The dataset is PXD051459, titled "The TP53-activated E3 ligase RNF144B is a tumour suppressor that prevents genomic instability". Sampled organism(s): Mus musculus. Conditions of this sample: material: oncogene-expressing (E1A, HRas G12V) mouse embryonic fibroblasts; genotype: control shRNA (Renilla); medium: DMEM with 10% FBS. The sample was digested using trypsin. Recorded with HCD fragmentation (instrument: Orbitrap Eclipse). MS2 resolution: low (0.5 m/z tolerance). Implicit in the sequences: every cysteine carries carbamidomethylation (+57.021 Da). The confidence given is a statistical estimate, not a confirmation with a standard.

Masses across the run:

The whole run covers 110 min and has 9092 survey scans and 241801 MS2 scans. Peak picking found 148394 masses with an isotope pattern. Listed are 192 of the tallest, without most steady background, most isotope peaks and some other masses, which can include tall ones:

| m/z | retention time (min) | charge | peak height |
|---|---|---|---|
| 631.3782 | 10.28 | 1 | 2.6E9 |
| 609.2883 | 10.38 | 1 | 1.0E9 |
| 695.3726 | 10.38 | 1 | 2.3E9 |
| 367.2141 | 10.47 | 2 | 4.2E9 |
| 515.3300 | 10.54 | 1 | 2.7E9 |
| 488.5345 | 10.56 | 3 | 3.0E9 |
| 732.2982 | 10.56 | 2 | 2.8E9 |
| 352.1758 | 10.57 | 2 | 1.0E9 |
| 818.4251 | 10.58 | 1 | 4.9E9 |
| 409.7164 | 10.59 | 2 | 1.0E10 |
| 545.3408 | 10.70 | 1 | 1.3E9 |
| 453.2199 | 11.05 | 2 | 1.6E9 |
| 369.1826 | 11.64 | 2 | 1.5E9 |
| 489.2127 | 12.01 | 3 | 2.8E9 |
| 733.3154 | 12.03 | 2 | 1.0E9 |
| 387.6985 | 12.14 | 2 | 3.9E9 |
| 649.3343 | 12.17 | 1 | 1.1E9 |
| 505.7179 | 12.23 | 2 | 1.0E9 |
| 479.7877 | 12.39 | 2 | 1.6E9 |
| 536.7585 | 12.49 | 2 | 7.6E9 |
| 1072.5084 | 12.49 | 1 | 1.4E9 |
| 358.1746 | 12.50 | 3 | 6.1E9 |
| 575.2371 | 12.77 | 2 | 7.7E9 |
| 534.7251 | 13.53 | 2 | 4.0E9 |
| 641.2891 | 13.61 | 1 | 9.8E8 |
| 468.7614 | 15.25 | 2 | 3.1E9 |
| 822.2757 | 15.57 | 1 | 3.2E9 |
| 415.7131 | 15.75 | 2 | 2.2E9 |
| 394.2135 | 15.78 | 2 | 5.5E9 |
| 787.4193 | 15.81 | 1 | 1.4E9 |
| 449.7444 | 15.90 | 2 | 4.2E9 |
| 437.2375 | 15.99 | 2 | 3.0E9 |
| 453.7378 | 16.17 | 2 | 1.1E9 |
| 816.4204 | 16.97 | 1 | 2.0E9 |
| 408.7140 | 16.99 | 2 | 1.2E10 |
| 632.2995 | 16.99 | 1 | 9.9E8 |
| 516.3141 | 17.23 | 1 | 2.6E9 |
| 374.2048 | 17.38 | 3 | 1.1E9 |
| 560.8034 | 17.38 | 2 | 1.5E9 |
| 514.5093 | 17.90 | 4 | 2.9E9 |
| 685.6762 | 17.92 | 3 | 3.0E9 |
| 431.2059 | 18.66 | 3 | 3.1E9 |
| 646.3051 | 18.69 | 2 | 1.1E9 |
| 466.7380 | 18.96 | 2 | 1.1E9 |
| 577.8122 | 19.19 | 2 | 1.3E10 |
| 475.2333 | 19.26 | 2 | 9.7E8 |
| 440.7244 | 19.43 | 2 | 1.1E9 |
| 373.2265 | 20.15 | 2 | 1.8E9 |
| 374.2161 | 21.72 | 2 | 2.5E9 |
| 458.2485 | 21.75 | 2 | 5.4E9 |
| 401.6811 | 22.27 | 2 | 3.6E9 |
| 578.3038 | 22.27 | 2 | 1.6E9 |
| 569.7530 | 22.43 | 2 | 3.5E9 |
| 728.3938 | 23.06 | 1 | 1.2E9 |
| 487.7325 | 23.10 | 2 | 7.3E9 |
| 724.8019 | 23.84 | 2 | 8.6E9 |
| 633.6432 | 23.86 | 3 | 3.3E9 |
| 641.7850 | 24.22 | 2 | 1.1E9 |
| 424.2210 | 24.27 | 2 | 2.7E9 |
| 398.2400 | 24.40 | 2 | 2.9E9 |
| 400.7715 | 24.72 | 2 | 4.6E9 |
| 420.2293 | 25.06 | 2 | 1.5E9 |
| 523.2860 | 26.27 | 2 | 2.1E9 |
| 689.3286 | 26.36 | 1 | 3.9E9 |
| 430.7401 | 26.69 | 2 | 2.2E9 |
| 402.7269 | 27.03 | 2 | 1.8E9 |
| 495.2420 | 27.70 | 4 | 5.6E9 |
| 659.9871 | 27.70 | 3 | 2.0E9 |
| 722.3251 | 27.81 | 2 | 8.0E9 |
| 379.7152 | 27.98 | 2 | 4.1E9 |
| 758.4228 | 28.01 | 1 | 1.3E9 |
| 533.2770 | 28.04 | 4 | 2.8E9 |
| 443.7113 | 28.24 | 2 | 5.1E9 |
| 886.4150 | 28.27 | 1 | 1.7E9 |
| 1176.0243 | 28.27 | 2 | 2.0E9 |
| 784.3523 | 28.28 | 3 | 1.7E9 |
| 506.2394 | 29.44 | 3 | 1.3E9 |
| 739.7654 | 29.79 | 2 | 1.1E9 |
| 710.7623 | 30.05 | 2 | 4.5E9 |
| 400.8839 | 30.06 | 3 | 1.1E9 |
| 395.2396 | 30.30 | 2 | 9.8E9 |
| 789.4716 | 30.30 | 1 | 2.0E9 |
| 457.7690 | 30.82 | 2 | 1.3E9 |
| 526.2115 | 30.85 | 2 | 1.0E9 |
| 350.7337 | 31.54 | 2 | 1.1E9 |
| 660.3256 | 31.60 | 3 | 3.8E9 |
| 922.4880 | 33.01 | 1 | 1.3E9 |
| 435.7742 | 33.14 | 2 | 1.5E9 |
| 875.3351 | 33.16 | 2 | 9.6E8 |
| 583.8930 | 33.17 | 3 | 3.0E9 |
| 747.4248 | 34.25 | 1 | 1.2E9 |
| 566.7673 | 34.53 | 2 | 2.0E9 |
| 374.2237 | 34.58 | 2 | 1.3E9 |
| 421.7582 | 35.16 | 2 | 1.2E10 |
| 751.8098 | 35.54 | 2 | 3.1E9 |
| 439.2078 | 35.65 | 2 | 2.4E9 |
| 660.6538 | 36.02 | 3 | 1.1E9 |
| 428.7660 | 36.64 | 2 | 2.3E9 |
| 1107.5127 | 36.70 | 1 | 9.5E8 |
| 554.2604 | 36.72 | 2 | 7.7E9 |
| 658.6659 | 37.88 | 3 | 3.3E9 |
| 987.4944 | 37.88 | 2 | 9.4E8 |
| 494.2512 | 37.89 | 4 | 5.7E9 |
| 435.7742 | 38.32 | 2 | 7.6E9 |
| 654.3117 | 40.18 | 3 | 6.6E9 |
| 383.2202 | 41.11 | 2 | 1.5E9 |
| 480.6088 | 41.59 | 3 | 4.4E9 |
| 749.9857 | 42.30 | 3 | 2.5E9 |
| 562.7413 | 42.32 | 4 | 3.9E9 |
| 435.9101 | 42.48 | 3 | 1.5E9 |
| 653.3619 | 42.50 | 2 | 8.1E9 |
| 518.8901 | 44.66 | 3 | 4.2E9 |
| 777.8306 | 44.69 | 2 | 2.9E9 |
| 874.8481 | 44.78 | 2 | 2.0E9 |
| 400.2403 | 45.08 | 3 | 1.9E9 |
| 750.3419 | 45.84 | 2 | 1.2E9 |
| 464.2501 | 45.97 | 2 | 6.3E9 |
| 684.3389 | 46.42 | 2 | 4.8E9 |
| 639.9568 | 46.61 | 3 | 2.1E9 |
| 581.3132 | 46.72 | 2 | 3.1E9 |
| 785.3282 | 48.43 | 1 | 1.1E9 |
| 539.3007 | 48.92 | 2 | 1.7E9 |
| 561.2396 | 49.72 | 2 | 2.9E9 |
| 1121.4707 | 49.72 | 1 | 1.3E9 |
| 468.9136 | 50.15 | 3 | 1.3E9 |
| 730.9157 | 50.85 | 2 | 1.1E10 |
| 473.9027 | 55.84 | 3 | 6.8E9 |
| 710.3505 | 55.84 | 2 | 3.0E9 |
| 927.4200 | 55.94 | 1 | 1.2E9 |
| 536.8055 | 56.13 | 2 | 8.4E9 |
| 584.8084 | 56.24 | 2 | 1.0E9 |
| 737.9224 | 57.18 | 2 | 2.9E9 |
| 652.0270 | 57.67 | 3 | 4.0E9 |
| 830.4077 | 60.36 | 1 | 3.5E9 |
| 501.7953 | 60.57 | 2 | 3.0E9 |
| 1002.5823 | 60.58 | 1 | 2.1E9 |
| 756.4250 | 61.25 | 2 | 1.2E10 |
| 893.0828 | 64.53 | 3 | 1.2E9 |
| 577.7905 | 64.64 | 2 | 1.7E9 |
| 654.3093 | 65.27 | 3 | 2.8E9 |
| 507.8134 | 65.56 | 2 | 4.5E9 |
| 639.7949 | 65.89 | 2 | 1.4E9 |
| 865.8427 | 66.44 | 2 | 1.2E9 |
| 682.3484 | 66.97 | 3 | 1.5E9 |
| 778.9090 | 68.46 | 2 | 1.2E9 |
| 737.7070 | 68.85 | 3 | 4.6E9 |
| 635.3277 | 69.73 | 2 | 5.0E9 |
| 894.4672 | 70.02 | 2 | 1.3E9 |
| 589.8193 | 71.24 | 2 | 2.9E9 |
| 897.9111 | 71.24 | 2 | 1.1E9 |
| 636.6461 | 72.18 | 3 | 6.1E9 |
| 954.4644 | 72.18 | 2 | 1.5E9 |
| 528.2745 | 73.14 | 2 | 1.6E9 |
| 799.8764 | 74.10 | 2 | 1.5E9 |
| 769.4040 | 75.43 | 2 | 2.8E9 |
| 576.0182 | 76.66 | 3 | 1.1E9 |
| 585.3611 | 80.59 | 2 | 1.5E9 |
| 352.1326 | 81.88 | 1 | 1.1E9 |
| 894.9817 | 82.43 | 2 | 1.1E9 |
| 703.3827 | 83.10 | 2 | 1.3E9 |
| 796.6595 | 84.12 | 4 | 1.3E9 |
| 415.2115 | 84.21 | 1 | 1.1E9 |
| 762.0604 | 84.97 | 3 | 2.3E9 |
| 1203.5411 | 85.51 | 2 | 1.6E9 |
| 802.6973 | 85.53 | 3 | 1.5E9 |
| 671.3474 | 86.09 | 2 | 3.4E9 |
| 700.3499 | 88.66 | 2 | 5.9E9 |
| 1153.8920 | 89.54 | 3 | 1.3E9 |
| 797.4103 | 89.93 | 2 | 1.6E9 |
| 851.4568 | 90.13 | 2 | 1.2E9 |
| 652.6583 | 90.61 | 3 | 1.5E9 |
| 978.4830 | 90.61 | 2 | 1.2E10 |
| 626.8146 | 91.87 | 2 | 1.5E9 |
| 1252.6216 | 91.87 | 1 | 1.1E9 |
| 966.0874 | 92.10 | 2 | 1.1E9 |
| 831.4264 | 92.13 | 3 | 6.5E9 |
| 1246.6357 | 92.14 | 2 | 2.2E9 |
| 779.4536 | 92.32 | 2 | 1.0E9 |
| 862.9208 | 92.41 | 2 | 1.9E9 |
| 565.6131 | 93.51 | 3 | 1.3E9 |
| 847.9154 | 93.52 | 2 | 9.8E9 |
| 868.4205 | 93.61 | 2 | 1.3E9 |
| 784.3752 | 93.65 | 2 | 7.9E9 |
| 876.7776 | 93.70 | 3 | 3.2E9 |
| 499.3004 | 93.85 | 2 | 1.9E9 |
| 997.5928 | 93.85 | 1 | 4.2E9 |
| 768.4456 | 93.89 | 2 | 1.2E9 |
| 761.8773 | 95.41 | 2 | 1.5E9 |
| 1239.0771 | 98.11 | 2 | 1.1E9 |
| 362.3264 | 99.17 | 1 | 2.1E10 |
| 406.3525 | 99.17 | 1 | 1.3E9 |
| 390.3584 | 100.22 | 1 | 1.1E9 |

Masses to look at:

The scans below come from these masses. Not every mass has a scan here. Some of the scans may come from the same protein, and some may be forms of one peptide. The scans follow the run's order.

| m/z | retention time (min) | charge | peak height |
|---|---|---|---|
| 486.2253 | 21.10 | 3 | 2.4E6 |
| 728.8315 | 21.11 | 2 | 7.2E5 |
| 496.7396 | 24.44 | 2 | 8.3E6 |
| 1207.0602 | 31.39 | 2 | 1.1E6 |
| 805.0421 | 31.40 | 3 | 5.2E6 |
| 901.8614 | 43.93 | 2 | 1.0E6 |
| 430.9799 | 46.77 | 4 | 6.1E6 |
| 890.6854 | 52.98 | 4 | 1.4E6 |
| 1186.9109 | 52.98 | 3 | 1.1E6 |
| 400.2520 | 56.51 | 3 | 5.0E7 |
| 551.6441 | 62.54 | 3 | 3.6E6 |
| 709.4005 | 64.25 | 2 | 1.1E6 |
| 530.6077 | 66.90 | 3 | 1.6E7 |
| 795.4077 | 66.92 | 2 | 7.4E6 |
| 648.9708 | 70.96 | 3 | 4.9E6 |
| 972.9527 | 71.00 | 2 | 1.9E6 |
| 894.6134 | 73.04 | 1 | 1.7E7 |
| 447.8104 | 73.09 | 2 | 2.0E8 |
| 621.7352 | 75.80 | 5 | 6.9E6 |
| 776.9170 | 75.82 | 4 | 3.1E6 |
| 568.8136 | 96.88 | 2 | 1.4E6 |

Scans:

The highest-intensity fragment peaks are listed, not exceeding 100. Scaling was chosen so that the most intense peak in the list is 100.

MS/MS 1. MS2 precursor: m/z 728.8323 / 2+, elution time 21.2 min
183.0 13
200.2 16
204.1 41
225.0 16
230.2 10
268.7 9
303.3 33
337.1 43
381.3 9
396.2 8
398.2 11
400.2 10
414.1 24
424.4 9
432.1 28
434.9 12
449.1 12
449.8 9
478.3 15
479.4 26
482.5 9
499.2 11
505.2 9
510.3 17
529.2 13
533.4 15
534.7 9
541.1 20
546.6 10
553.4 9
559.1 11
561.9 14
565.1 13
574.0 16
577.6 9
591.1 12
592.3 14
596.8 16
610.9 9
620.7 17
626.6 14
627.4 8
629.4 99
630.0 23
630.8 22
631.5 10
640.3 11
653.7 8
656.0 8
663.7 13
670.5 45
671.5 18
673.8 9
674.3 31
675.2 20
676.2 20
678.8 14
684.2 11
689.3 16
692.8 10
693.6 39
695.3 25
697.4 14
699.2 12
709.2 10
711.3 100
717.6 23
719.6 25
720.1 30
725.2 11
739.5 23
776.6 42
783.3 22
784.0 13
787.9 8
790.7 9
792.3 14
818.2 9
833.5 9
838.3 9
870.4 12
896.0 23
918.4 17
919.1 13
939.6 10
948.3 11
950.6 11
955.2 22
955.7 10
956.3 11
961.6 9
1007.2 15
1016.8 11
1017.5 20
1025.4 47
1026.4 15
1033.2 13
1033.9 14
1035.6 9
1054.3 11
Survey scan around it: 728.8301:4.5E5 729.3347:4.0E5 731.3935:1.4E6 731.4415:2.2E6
Ions assigned: y2 204.1, y3 303.3, y4 432.1, y6 674.3, y11++ 629.4, y12++ 693.6, b2 200.2, b3 337.1, b5 553.4, b7 783.3, b9 1025.4, b2-NH3 183.0, a4 396.2, precursor-H2O++ 720.1, b9 M+1 1026.4
Ranked matches: {"AQHSEDDLEEVGK": "firm, 99%"}

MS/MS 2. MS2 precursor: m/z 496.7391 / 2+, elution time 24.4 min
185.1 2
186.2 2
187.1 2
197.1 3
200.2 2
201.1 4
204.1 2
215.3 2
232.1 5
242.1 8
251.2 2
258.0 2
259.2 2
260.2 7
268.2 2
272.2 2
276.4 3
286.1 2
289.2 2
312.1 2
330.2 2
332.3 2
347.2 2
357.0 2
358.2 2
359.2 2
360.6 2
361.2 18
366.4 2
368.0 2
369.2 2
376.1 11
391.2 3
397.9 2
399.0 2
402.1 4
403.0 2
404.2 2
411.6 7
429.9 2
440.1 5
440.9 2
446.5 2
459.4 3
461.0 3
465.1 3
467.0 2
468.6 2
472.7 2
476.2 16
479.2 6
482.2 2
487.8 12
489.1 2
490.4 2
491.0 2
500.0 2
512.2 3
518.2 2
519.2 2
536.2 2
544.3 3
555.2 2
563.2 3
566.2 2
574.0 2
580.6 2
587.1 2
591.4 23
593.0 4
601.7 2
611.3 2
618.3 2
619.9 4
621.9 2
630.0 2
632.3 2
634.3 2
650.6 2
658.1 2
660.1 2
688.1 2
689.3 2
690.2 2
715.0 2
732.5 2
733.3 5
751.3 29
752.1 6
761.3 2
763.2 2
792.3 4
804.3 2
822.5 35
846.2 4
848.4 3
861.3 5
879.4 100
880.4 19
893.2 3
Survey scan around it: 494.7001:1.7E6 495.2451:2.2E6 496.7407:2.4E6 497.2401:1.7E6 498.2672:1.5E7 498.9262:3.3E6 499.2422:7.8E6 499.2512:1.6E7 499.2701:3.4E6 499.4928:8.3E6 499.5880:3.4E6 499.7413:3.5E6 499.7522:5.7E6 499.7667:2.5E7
Ions assigned: y2 260.2, y3 361.2, y4 476.2, y5 591.4, y6 751.3, y6++ 376.1, y7 822.5, y8 879.4, b4 402.1, b8 846.2, y8-H2O 861.3, precursor-H2O++ 487.8, y8 M+1 880.4
Ranked matches: {"LGACN(deam)DTLK": "firm, 99%"}

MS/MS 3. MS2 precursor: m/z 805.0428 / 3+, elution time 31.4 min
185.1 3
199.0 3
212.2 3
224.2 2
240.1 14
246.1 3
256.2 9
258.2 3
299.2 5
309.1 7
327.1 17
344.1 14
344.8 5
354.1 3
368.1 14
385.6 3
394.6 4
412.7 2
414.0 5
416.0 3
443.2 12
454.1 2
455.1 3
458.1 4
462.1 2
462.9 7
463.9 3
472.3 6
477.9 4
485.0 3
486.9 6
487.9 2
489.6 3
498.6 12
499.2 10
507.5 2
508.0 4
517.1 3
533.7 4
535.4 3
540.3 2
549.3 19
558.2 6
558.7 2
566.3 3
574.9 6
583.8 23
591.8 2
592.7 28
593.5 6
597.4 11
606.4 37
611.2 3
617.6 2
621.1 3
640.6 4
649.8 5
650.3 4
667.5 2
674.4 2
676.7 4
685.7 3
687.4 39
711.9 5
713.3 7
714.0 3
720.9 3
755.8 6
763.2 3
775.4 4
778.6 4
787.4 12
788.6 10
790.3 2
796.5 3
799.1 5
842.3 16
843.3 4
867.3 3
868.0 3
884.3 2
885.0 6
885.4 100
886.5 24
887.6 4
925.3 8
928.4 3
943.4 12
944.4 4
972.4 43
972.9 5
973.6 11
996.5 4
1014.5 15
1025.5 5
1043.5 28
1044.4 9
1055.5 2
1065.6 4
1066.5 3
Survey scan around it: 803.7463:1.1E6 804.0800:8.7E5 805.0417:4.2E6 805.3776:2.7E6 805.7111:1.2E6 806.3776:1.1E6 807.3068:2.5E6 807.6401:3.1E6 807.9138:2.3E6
Ions assigned: y6 687.4, y6++ 344.1, y8 885.4, y8++ 443.2, y9 972.4, y10 1043.5, y12++ 606.4, b3 240.1, b4 368.1, b7 713.3, b8 842.3, b9 943.4, b10 1014.5, y12-H2O++ 597.4, b6-H2O 566.3, b9-H2O 925.3, b10-H2O 996.5, b12-H2O++ 592.7, b8 M+1 843.3, y8 M+1 886.5, b9 M+1 944.4, y10 M+1 1044.4
Ranked matches: {"PAAQSEEETATSPAASPTPQSAER": "firm, 99%"}

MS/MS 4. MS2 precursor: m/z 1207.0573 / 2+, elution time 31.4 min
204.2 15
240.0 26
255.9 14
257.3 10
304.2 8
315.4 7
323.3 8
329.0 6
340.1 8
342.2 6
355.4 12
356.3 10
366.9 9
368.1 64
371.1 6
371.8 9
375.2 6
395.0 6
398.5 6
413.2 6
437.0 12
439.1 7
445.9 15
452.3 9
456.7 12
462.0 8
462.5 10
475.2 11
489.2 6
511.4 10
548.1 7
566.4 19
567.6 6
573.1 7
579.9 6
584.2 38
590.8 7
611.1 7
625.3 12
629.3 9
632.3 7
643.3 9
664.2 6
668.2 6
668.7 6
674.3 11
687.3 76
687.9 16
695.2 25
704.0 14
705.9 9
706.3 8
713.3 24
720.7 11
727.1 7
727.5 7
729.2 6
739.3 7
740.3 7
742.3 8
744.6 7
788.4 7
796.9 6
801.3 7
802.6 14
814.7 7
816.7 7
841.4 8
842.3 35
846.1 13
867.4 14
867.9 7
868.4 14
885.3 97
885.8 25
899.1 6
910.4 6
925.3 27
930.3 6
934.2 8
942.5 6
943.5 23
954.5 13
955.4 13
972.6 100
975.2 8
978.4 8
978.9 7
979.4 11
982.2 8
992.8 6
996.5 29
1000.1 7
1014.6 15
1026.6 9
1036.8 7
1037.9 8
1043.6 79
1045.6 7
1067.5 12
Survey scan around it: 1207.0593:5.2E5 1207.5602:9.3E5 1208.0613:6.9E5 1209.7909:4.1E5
The same neutral mass as scan 3, at another charge and at about the same time. The peaks in common include scan 3's b4, b7, b8, b9, y6, y8, y9 and y10.
Ions assigned: y2 304.2, y3 375.2, y6 687.3, y7 788.4, y8 885.3, y9 972.6, y10 1043.6, b3 240.0, b4 368.1, b6 584.2, b7 713.3, b8 842.3, b9 943.5, y8-H2O 867.4, b5-H2O 437.0, b6-H2O 566.4, b7-H2O 695.2, b9-H2O 925.3, b10-H2O 996.5, a4 340.1, b10 or y20-H2O++ 1014.6
Ranked matches: {"PAAQSEEETATSPAASPTPQSAER": "firm, 99%"}

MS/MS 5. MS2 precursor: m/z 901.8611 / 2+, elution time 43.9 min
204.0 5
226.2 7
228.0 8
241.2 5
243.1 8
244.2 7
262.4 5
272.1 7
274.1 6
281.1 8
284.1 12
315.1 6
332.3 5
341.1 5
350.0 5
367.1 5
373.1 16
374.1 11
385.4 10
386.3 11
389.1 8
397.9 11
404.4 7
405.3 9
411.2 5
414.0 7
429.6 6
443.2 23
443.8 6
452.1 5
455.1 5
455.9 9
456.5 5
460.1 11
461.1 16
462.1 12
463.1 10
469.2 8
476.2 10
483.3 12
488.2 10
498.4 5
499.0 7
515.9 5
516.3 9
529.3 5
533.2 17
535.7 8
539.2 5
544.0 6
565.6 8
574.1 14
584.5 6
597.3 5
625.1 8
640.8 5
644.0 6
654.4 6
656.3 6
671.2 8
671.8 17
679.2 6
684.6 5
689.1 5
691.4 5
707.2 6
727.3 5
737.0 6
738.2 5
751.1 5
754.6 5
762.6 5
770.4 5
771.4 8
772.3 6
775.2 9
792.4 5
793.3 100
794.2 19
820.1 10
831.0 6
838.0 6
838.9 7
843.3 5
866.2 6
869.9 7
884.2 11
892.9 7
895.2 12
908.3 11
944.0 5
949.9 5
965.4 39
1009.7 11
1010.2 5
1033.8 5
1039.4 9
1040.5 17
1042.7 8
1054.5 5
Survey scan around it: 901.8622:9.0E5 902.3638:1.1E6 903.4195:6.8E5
Ions assigned: y4 389.1, y5 476.2, y6 533.2, y8 793.3, y9 908.3, y10 965.4, y10++ 483.3, y13++ 671.8, b6 461.1, b8 707.2, b10 895.2, b11 1010.2, y3-NH3 315.1, y6-NH3 516.3, b3-H2O 228.0, b6-H2O 443.2, y8 M+1 794.2
Ranked matches: {"MGGGGTMN(deam)MGDPYGSGGQK": "good, 95%"}

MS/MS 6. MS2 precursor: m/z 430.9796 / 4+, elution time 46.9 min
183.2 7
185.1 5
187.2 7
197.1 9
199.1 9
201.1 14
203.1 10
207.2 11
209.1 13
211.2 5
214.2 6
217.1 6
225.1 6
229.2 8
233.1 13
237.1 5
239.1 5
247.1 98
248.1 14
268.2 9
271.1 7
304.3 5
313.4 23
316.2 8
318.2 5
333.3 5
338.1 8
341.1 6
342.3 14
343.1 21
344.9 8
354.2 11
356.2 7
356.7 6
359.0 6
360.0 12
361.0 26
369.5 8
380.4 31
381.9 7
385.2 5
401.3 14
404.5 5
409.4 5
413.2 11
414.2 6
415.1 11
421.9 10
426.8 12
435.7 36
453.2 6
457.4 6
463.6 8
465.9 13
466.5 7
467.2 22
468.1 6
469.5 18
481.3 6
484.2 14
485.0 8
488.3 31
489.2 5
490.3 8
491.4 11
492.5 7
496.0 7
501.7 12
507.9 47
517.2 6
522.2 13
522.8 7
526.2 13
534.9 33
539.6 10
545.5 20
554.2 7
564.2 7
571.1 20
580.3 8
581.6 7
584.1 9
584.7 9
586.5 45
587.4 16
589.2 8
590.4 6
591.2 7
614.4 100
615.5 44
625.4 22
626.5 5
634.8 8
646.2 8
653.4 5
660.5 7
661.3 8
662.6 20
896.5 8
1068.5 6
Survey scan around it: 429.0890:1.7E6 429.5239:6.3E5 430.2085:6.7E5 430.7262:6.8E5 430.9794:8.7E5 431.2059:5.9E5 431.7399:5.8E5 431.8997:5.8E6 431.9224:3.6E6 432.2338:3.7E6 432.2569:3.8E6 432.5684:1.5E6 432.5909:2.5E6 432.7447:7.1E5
Ions assigned: y3 401.3, y4 488.3, y5 625.4, y5++ 313.4, y8++ 484.2, y9 1068.5, y9++ 534.9, y10++ 584.7, y12+++ 469.5, y13+++ 507.9, y14+++ 545.5, b2 201.1, b3 316.2, b5 554.2, y4 M+1 489.2, y5 M+1 626.5
Ranked matches: {"SLDTHVTN(deam)NLHSIIR": "fair, 70%", "SLDTHVTNN(deam)LHSIIR": "speculative, 25%"}

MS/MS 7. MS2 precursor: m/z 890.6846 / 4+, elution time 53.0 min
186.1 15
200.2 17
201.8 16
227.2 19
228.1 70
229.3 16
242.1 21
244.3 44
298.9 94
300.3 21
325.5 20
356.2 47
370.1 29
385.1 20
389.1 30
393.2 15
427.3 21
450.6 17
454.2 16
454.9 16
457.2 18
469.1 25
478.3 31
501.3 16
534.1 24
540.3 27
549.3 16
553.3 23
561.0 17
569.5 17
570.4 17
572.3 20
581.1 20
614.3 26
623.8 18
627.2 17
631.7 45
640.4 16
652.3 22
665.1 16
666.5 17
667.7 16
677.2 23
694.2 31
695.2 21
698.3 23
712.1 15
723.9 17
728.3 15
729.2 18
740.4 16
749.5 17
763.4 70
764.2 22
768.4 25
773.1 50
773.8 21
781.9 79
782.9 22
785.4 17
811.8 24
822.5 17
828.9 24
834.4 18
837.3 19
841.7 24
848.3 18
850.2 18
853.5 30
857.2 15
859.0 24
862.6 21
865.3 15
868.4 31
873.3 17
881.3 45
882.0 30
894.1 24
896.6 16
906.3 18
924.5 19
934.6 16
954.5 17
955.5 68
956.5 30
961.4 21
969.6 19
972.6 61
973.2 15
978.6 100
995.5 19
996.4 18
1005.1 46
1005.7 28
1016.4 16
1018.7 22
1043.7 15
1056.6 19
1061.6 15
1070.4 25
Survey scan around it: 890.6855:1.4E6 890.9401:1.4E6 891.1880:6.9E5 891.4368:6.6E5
Ions assigned: y2 244.3, y4 501.3, y5 614.3, y8 955.5, y8++ 478.3, y9 1056.6, y18++ 969.6, y19++ 1005.1, b2 228.1, b4 370.1, b6 540.3, b9 853.5, b10 924.5, b11 995.5, y2-NH3 227.2, y8 M+1 956.5
Ranked matches: {"INAAVASPEAASNQPEAASTHPVTTSTPEDLEQPK with an M+1 precursor": "good, 90%", "INAAVASPEAASN(deam)QPEAASTHPVTTSTPEDLEQPK": "speculative, 10%"}

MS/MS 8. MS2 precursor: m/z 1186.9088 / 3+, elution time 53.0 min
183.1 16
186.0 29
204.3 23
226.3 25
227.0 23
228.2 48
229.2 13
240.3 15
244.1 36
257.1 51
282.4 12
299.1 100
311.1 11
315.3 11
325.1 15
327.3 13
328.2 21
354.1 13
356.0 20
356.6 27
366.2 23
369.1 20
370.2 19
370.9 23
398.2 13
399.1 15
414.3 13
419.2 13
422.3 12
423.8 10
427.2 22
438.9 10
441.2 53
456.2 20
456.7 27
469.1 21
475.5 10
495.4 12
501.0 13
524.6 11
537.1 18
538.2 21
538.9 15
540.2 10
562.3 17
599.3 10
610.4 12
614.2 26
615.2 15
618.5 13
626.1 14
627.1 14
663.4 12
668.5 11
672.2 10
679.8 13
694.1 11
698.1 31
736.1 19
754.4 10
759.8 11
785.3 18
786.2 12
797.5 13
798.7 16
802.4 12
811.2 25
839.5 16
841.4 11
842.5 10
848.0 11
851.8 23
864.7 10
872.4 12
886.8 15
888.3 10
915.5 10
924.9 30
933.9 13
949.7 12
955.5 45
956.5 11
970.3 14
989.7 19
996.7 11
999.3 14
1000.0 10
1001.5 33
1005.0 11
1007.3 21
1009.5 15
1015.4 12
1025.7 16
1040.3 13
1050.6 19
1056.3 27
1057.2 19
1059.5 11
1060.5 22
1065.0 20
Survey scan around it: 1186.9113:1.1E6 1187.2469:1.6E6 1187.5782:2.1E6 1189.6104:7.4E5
Ions assigned: y2 244.1, y5 614.2, y8 955.5, y17++ 933.9, y19++ 1005.0, b2 228.2, b3 299.1, b5 469.1, b6 540.2, b21++ 1009.5, y8 M+1 956.5
Ranked matches: {"INAAVASPEAASNQPEAASTHPVTTSTPEDLEQPK": "good, 90%"}

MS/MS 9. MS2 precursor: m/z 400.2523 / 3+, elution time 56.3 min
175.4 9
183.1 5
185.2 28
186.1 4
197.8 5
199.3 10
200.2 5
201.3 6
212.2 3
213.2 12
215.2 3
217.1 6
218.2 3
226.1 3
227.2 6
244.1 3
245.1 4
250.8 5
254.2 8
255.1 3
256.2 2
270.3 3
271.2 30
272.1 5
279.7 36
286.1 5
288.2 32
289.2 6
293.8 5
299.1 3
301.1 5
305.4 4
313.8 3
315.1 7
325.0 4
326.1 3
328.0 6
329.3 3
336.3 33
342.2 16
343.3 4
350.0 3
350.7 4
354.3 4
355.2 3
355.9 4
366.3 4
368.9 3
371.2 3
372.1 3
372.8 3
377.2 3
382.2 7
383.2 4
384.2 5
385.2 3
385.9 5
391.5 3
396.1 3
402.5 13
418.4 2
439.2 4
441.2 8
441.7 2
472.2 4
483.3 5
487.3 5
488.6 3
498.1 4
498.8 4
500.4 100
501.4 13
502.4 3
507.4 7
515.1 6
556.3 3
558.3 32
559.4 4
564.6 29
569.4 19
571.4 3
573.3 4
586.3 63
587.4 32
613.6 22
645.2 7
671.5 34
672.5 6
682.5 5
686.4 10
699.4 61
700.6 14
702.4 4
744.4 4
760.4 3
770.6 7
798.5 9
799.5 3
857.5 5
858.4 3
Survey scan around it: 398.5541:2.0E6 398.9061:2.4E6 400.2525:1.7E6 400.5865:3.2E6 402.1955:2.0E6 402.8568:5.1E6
Ions assigned: y2 288.2, y4 500.4, y6 760.4, y7 857.5, y9++ 564.6, b3 342.2, b4 439.2, b5 586.3, b6 699.4, b7 798.5, y2-NH3 271.2, y4 M+1 501.4, b5 M+1 587.4, b6 M+1 700.6, b7 M+1 799.5, y7 M+1 858.4
Ranked matches: {"ANRPFLVLIR": "firm, 99%"}

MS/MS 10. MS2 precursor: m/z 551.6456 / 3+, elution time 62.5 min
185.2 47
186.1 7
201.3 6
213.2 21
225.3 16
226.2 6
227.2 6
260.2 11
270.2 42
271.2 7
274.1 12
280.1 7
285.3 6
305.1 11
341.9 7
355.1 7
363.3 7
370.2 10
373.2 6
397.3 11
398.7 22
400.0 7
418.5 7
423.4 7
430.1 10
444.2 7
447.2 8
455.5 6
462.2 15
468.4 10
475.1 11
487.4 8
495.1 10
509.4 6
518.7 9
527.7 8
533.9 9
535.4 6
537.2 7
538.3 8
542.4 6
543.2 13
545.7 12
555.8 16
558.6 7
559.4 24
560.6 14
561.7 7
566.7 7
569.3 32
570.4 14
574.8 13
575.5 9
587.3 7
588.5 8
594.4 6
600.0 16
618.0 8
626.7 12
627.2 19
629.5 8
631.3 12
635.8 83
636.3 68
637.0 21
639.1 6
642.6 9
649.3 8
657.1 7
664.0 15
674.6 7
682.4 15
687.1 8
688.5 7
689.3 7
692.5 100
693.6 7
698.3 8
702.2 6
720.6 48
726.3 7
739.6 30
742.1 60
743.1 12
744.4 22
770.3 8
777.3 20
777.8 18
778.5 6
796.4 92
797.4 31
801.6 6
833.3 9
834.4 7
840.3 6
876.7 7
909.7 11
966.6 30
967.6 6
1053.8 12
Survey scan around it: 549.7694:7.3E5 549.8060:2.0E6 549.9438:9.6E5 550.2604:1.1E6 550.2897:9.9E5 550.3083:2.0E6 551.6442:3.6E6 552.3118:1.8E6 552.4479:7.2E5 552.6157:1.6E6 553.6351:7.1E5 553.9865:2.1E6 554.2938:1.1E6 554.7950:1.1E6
Ions assigned: y2 260.2, y3 397.3, y4 468.4, y5 569.3, y6 682.4, y8 796.4, y8++ 398.7, y10 966.6, y12++ 555.8, y13++ 635.8, y14++ 692.5, y14+++ 462.2, y15++ 742.1, y16++ 777.3, b3 270.2, b8 744.4, b12-H2O++ 533.9, b5 or b12++ 543.2, precursor-H2O+++ 545.7, y5 M+1 570.4, y8 M+1 797.4, y10 M+1 967.6
Ranked matches: {"VAVICGSGLGGLTAHLK": "firm, 99%"}

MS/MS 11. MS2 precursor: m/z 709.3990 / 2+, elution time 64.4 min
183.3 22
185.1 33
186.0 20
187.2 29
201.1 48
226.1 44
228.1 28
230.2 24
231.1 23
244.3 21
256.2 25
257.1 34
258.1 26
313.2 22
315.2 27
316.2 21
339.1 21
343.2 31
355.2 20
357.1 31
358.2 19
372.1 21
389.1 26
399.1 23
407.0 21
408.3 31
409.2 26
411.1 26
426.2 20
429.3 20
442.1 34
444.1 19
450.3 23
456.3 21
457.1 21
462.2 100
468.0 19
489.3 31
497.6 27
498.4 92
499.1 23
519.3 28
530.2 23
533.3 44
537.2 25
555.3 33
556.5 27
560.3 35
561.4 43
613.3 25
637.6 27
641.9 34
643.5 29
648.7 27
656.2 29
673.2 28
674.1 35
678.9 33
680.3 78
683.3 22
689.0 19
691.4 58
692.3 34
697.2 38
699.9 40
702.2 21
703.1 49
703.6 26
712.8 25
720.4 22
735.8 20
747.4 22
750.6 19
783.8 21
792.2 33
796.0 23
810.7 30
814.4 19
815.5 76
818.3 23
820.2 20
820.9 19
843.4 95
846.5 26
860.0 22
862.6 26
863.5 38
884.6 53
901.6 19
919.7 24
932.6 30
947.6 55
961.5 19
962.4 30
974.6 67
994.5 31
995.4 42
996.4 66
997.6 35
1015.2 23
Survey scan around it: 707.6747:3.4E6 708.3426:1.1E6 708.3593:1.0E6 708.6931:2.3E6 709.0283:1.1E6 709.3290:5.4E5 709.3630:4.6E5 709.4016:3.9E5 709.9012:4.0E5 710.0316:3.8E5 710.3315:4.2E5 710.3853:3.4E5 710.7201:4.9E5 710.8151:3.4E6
Ions assigned: y2 244.3, y3 343.2, y4 456.3, y8 862.6, y9 919.7, b3 313.2, b5 498.4, b6 555.3, b10 961.5, y2-H2O 226.1, b2-NH3 183.3, b6-H2O 537.2, precursor-H2O++ 699.9
Ranked matches: {"AKLANGTSSMIVPK with an M+1 precursor": "tentative, 50%"}

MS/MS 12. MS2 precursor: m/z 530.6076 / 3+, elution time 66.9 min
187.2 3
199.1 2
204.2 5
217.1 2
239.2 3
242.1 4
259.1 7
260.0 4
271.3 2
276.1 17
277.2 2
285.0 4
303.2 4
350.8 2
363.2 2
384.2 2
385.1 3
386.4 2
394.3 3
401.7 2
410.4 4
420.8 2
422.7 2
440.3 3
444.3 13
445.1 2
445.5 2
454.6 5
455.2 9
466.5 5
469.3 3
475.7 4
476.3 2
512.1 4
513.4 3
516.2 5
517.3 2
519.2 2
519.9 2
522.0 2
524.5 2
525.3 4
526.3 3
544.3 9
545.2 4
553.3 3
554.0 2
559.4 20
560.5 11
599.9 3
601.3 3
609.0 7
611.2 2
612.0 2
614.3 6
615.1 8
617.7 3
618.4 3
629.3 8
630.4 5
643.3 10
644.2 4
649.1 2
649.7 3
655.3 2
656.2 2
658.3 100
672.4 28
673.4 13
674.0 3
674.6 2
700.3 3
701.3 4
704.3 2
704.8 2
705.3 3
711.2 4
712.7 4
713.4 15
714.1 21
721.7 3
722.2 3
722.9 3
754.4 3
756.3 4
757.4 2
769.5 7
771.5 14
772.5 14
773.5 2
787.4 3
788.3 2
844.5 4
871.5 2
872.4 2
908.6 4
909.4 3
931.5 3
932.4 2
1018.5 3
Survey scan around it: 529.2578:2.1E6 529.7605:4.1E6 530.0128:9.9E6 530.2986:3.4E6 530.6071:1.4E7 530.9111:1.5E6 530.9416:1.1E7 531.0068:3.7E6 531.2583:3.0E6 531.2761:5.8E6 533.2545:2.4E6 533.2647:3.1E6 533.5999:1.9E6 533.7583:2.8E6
Ions assigned: y4 444.3, y5 559.4, y6 672.4, y7 771.5, y8 908.6, y8++ 455.2, y11++ 614.3, y12++ 658.3, b2 276.1, b3 363.2, y6 M+1 673.4, y8 M+1 909.4
Ranked matches: {"FQSGDFHVIN(deam)GVLR": "good, 90%"}

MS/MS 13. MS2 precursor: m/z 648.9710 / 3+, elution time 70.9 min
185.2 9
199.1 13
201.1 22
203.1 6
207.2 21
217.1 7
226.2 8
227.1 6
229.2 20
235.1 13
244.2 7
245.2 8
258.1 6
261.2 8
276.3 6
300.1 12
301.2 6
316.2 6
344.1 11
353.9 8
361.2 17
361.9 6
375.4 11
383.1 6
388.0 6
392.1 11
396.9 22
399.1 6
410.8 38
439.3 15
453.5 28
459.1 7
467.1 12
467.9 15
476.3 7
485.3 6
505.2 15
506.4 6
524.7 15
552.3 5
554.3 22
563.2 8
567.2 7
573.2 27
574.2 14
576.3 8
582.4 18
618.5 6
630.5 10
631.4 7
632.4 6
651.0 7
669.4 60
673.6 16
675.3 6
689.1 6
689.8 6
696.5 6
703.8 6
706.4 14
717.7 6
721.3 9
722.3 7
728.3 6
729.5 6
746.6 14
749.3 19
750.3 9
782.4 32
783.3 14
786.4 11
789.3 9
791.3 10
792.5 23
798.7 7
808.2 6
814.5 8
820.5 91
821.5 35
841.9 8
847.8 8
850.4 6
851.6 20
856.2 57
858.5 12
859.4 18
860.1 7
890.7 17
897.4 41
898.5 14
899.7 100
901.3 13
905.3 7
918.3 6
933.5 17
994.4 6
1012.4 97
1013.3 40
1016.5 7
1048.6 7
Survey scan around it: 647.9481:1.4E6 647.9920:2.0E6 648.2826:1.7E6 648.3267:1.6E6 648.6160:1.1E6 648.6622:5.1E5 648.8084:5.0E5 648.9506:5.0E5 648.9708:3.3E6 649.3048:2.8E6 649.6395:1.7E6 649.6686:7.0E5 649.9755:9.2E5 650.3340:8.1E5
Ions assigned: y2 276.3, y3 439.3, y4 554.3, y5 669.4, y6 782.4, y7 897.4, y8 1012.4, y9++ 563.2, y14++ 856.2, y15++ 899.7, b2 235.1, b4 505.2, b6 749.3, b6++ 375.4, b7 820.5, b7++ 410.8, b8 933.5, b8++ 467.1, b9 1048.6, b9++ 524.7, b10++ 582.4, b12++ 696.5, y2-H2O 258.1, y8-H2O 994.4, b2-H2O 217.1, b10-H2O++ 573.2, a2 207.2, b6 M+1 750.3, y6 M+1 783.3, b7 M+1 821.5, y7 M+1 898.5, y8 M+1 1013.3
Ranked matches: {"FSNRPFALDDLDDYEK": "firm, 99%"}

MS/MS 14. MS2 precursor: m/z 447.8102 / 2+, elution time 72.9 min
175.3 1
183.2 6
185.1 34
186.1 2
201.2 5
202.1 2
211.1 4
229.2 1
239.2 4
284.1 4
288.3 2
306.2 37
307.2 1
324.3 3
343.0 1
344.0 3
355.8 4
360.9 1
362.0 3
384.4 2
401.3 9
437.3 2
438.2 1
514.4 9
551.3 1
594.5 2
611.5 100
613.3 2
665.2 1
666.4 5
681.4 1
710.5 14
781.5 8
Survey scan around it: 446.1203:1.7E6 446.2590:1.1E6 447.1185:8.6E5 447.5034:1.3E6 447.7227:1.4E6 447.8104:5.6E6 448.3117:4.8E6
Ions assigned: y3 401.3, y5 611.5, y5++ 306.2, y6 710.5, y6++ 355.8, y7 781.5, b2 185.1, b3 284.1, y5-NH3 594.5
Ranked matches: {"LAVLPLIR": "good, 85%", "LAVPLLIR": "speculative, 10%"}

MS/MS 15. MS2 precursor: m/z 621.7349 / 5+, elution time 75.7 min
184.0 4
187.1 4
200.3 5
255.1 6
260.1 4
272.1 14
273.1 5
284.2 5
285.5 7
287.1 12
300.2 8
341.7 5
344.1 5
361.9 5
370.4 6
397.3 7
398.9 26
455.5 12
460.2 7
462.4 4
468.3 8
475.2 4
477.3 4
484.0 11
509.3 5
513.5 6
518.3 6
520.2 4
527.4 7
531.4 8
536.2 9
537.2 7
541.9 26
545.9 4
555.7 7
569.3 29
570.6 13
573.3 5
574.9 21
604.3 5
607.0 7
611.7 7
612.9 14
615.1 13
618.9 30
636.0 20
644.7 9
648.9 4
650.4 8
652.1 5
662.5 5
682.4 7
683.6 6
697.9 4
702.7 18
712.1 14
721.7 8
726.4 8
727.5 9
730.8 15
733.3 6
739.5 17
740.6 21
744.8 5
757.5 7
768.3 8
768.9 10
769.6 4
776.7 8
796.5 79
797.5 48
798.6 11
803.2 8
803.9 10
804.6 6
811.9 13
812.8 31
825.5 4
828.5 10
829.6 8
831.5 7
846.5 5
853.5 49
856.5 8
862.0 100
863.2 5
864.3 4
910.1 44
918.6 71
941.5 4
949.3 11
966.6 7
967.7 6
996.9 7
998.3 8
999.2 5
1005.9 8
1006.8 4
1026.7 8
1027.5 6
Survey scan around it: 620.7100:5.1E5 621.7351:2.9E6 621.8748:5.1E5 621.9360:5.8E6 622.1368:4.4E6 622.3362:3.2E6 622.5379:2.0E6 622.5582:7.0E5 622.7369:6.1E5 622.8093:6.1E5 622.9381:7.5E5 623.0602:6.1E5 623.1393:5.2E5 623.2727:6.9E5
Against scan 10, this peptide measures about 1451.72 Da heavier. The peaks in common include that scan's y3, y4, y5, y6, y8, y8++, y10 and y13++.
Ions assigned: y2 260.1, y3 397.3, y4 468.3, y5 569.3, y6 682.4, y7 739.5, y8 796.5, y8++ 398.9, y10 966.6, y10++ 484.0, y13++ 636.0, b2 300.2, b13++ 811.9, b14++ 862.0, b14+++ 574.9, a2 272.1, a5 650.4, y8 M+1 797.5
Ranked matches: {"WLLQHTEYRPQVAVICGSGLGGLTAHLK": "firm, 99%"}

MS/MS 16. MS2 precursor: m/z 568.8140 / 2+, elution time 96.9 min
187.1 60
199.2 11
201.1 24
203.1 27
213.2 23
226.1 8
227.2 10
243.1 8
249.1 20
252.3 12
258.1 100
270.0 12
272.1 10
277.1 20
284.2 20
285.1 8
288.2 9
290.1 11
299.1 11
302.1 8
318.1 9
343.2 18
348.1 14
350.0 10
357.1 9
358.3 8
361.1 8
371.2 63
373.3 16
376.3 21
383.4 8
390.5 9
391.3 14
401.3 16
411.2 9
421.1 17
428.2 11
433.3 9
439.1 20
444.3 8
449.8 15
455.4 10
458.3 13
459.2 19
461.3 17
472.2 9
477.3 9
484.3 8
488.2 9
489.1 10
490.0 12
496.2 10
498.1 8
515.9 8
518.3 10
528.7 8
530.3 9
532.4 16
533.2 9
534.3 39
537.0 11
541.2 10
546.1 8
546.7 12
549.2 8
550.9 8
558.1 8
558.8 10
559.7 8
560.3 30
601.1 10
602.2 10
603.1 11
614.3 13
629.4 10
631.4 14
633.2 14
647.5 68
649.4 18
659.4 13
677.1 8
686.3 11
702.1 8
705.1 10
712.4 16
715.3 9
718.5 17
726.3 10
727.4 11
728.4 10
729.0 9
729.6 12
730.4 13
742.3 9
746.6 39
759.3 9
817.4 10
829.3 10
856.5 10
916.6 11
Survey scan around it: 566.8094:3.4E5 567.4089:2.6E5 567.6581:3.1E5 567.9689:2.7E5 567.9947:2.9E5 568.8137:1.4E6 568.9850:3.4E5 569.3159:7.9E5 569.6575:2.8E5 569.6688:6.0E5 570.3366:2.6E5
Ions assigned: y2 203.1, y4 391.3, b2 187.1, b3 258.1, b4 371.2, b5 534.3, b6 647.5, b7 746.6, b6-H2O 629.4, b9-H2O 916.6, a4 343.2, precursor-H2O++ 560.3
Ranked matches: {"DAAIYLVTSLA": "firm, 99%"}

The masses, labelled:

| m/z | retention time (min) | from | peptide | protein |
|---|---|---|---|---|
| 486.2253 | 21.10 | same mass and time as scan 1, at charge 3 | AQHSEDDLEEVGK | Heatr1 |
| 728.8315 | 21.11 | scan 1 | AQHSEDDLEEVGK | Heatr1 |
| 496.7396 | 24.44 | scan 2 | LGACN(deam)DTLK | Serpinc1 |
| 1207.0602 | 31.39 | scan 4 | PAAQSEEETATSPAASPTPQSAER | Eif3b |
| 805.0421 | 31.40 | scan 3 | PAAQSEEETATSPAASPTPQSAER | Eif3b |
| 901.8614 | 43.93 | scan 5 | MGGGGTMN(deam)MGDPYGSGGQK | Sfpq |
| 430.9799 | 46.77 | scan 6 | SLDTHVTN(deam)NLHSIIR (site uncertain) | Ttll12 |
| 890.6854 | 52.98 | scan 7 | INAAVASPEAASNQPEAASTHPVTTSTPEDLEQPK with an M+1 precursor | Pml |
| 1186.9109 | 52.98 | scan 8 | INAAVASPEAASNQPEAASTHPVTTSTPEDLEQPK | Pml |
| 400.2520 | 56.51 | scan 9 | ANRPFLVLIR | Serpinc1 |
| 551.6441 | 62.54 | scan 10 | VAVICGSGLGGLTAHLK | Pnp |
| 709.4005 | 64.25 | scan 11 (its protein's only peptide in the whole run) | AKLANGTSSMIVPK with an M+1 precursor (uncertain) | Btrc, if the peptide is right (rests on one peptide) |
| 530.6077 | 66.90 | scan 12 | FQSGDFHVIN(deam)GVLR | Cse1l |
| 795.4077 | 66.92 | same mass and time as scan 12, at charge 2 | FQSGDFHVIN(deam)GVLR | Cse1l |
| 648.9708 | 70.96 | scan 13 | FSNRPFALDDLDDYEK | Ttll12 |
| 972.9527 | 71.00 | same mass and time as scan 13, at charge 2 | FSNRPFALDDLDDYEK | Ttll12 |
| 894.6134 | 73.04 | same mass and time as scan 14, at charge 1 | LAVLPLIR | Pml |
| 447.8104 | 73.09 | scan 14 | LAVLPLIR | Pml |
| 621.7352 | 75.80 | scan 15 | WLLQHTEYRPQVAVICGSGLGGLTAHLK | Pnp |
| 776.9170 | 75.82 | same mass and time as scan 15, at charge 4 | WLLQHTEYRPQVAVICGSGLGGLTAHLK | Pnp |
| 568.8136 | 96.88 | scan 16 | DAAIYLVTSLA | Cse1l |

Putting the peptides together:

- Scans 2 and 9: 2 peptides of Antithrombin-III (Serpinc1, P32261). These scans cover residues 125-133 and 437-446 of its 465 residues.
- Scans 6 and 13: 2 peptides of Tubulin--tyrosine ligase-like protein 12 (Ttll12, Q3UDE2). These scans cover residues 421-435 and 490-505 of its 639 residues.
- Scans 7, 8 and 14: 2 peptides of Protein PML (Pml, Q60953). These scans cover residues 398-432 and 717-724 of its 885 residues.
- Scans 10 and 15: 2 peptides of Purine nucleoside phosphorylase (Pnp, P23492). These scans cover residues 16-43 of its 289 residues.
- Scans 12 and 16: 2 peptides of Exportin-2 (Cse1l, Q9ERK4). These scans cover residues 138-151 and 428-438 of its 971 residues.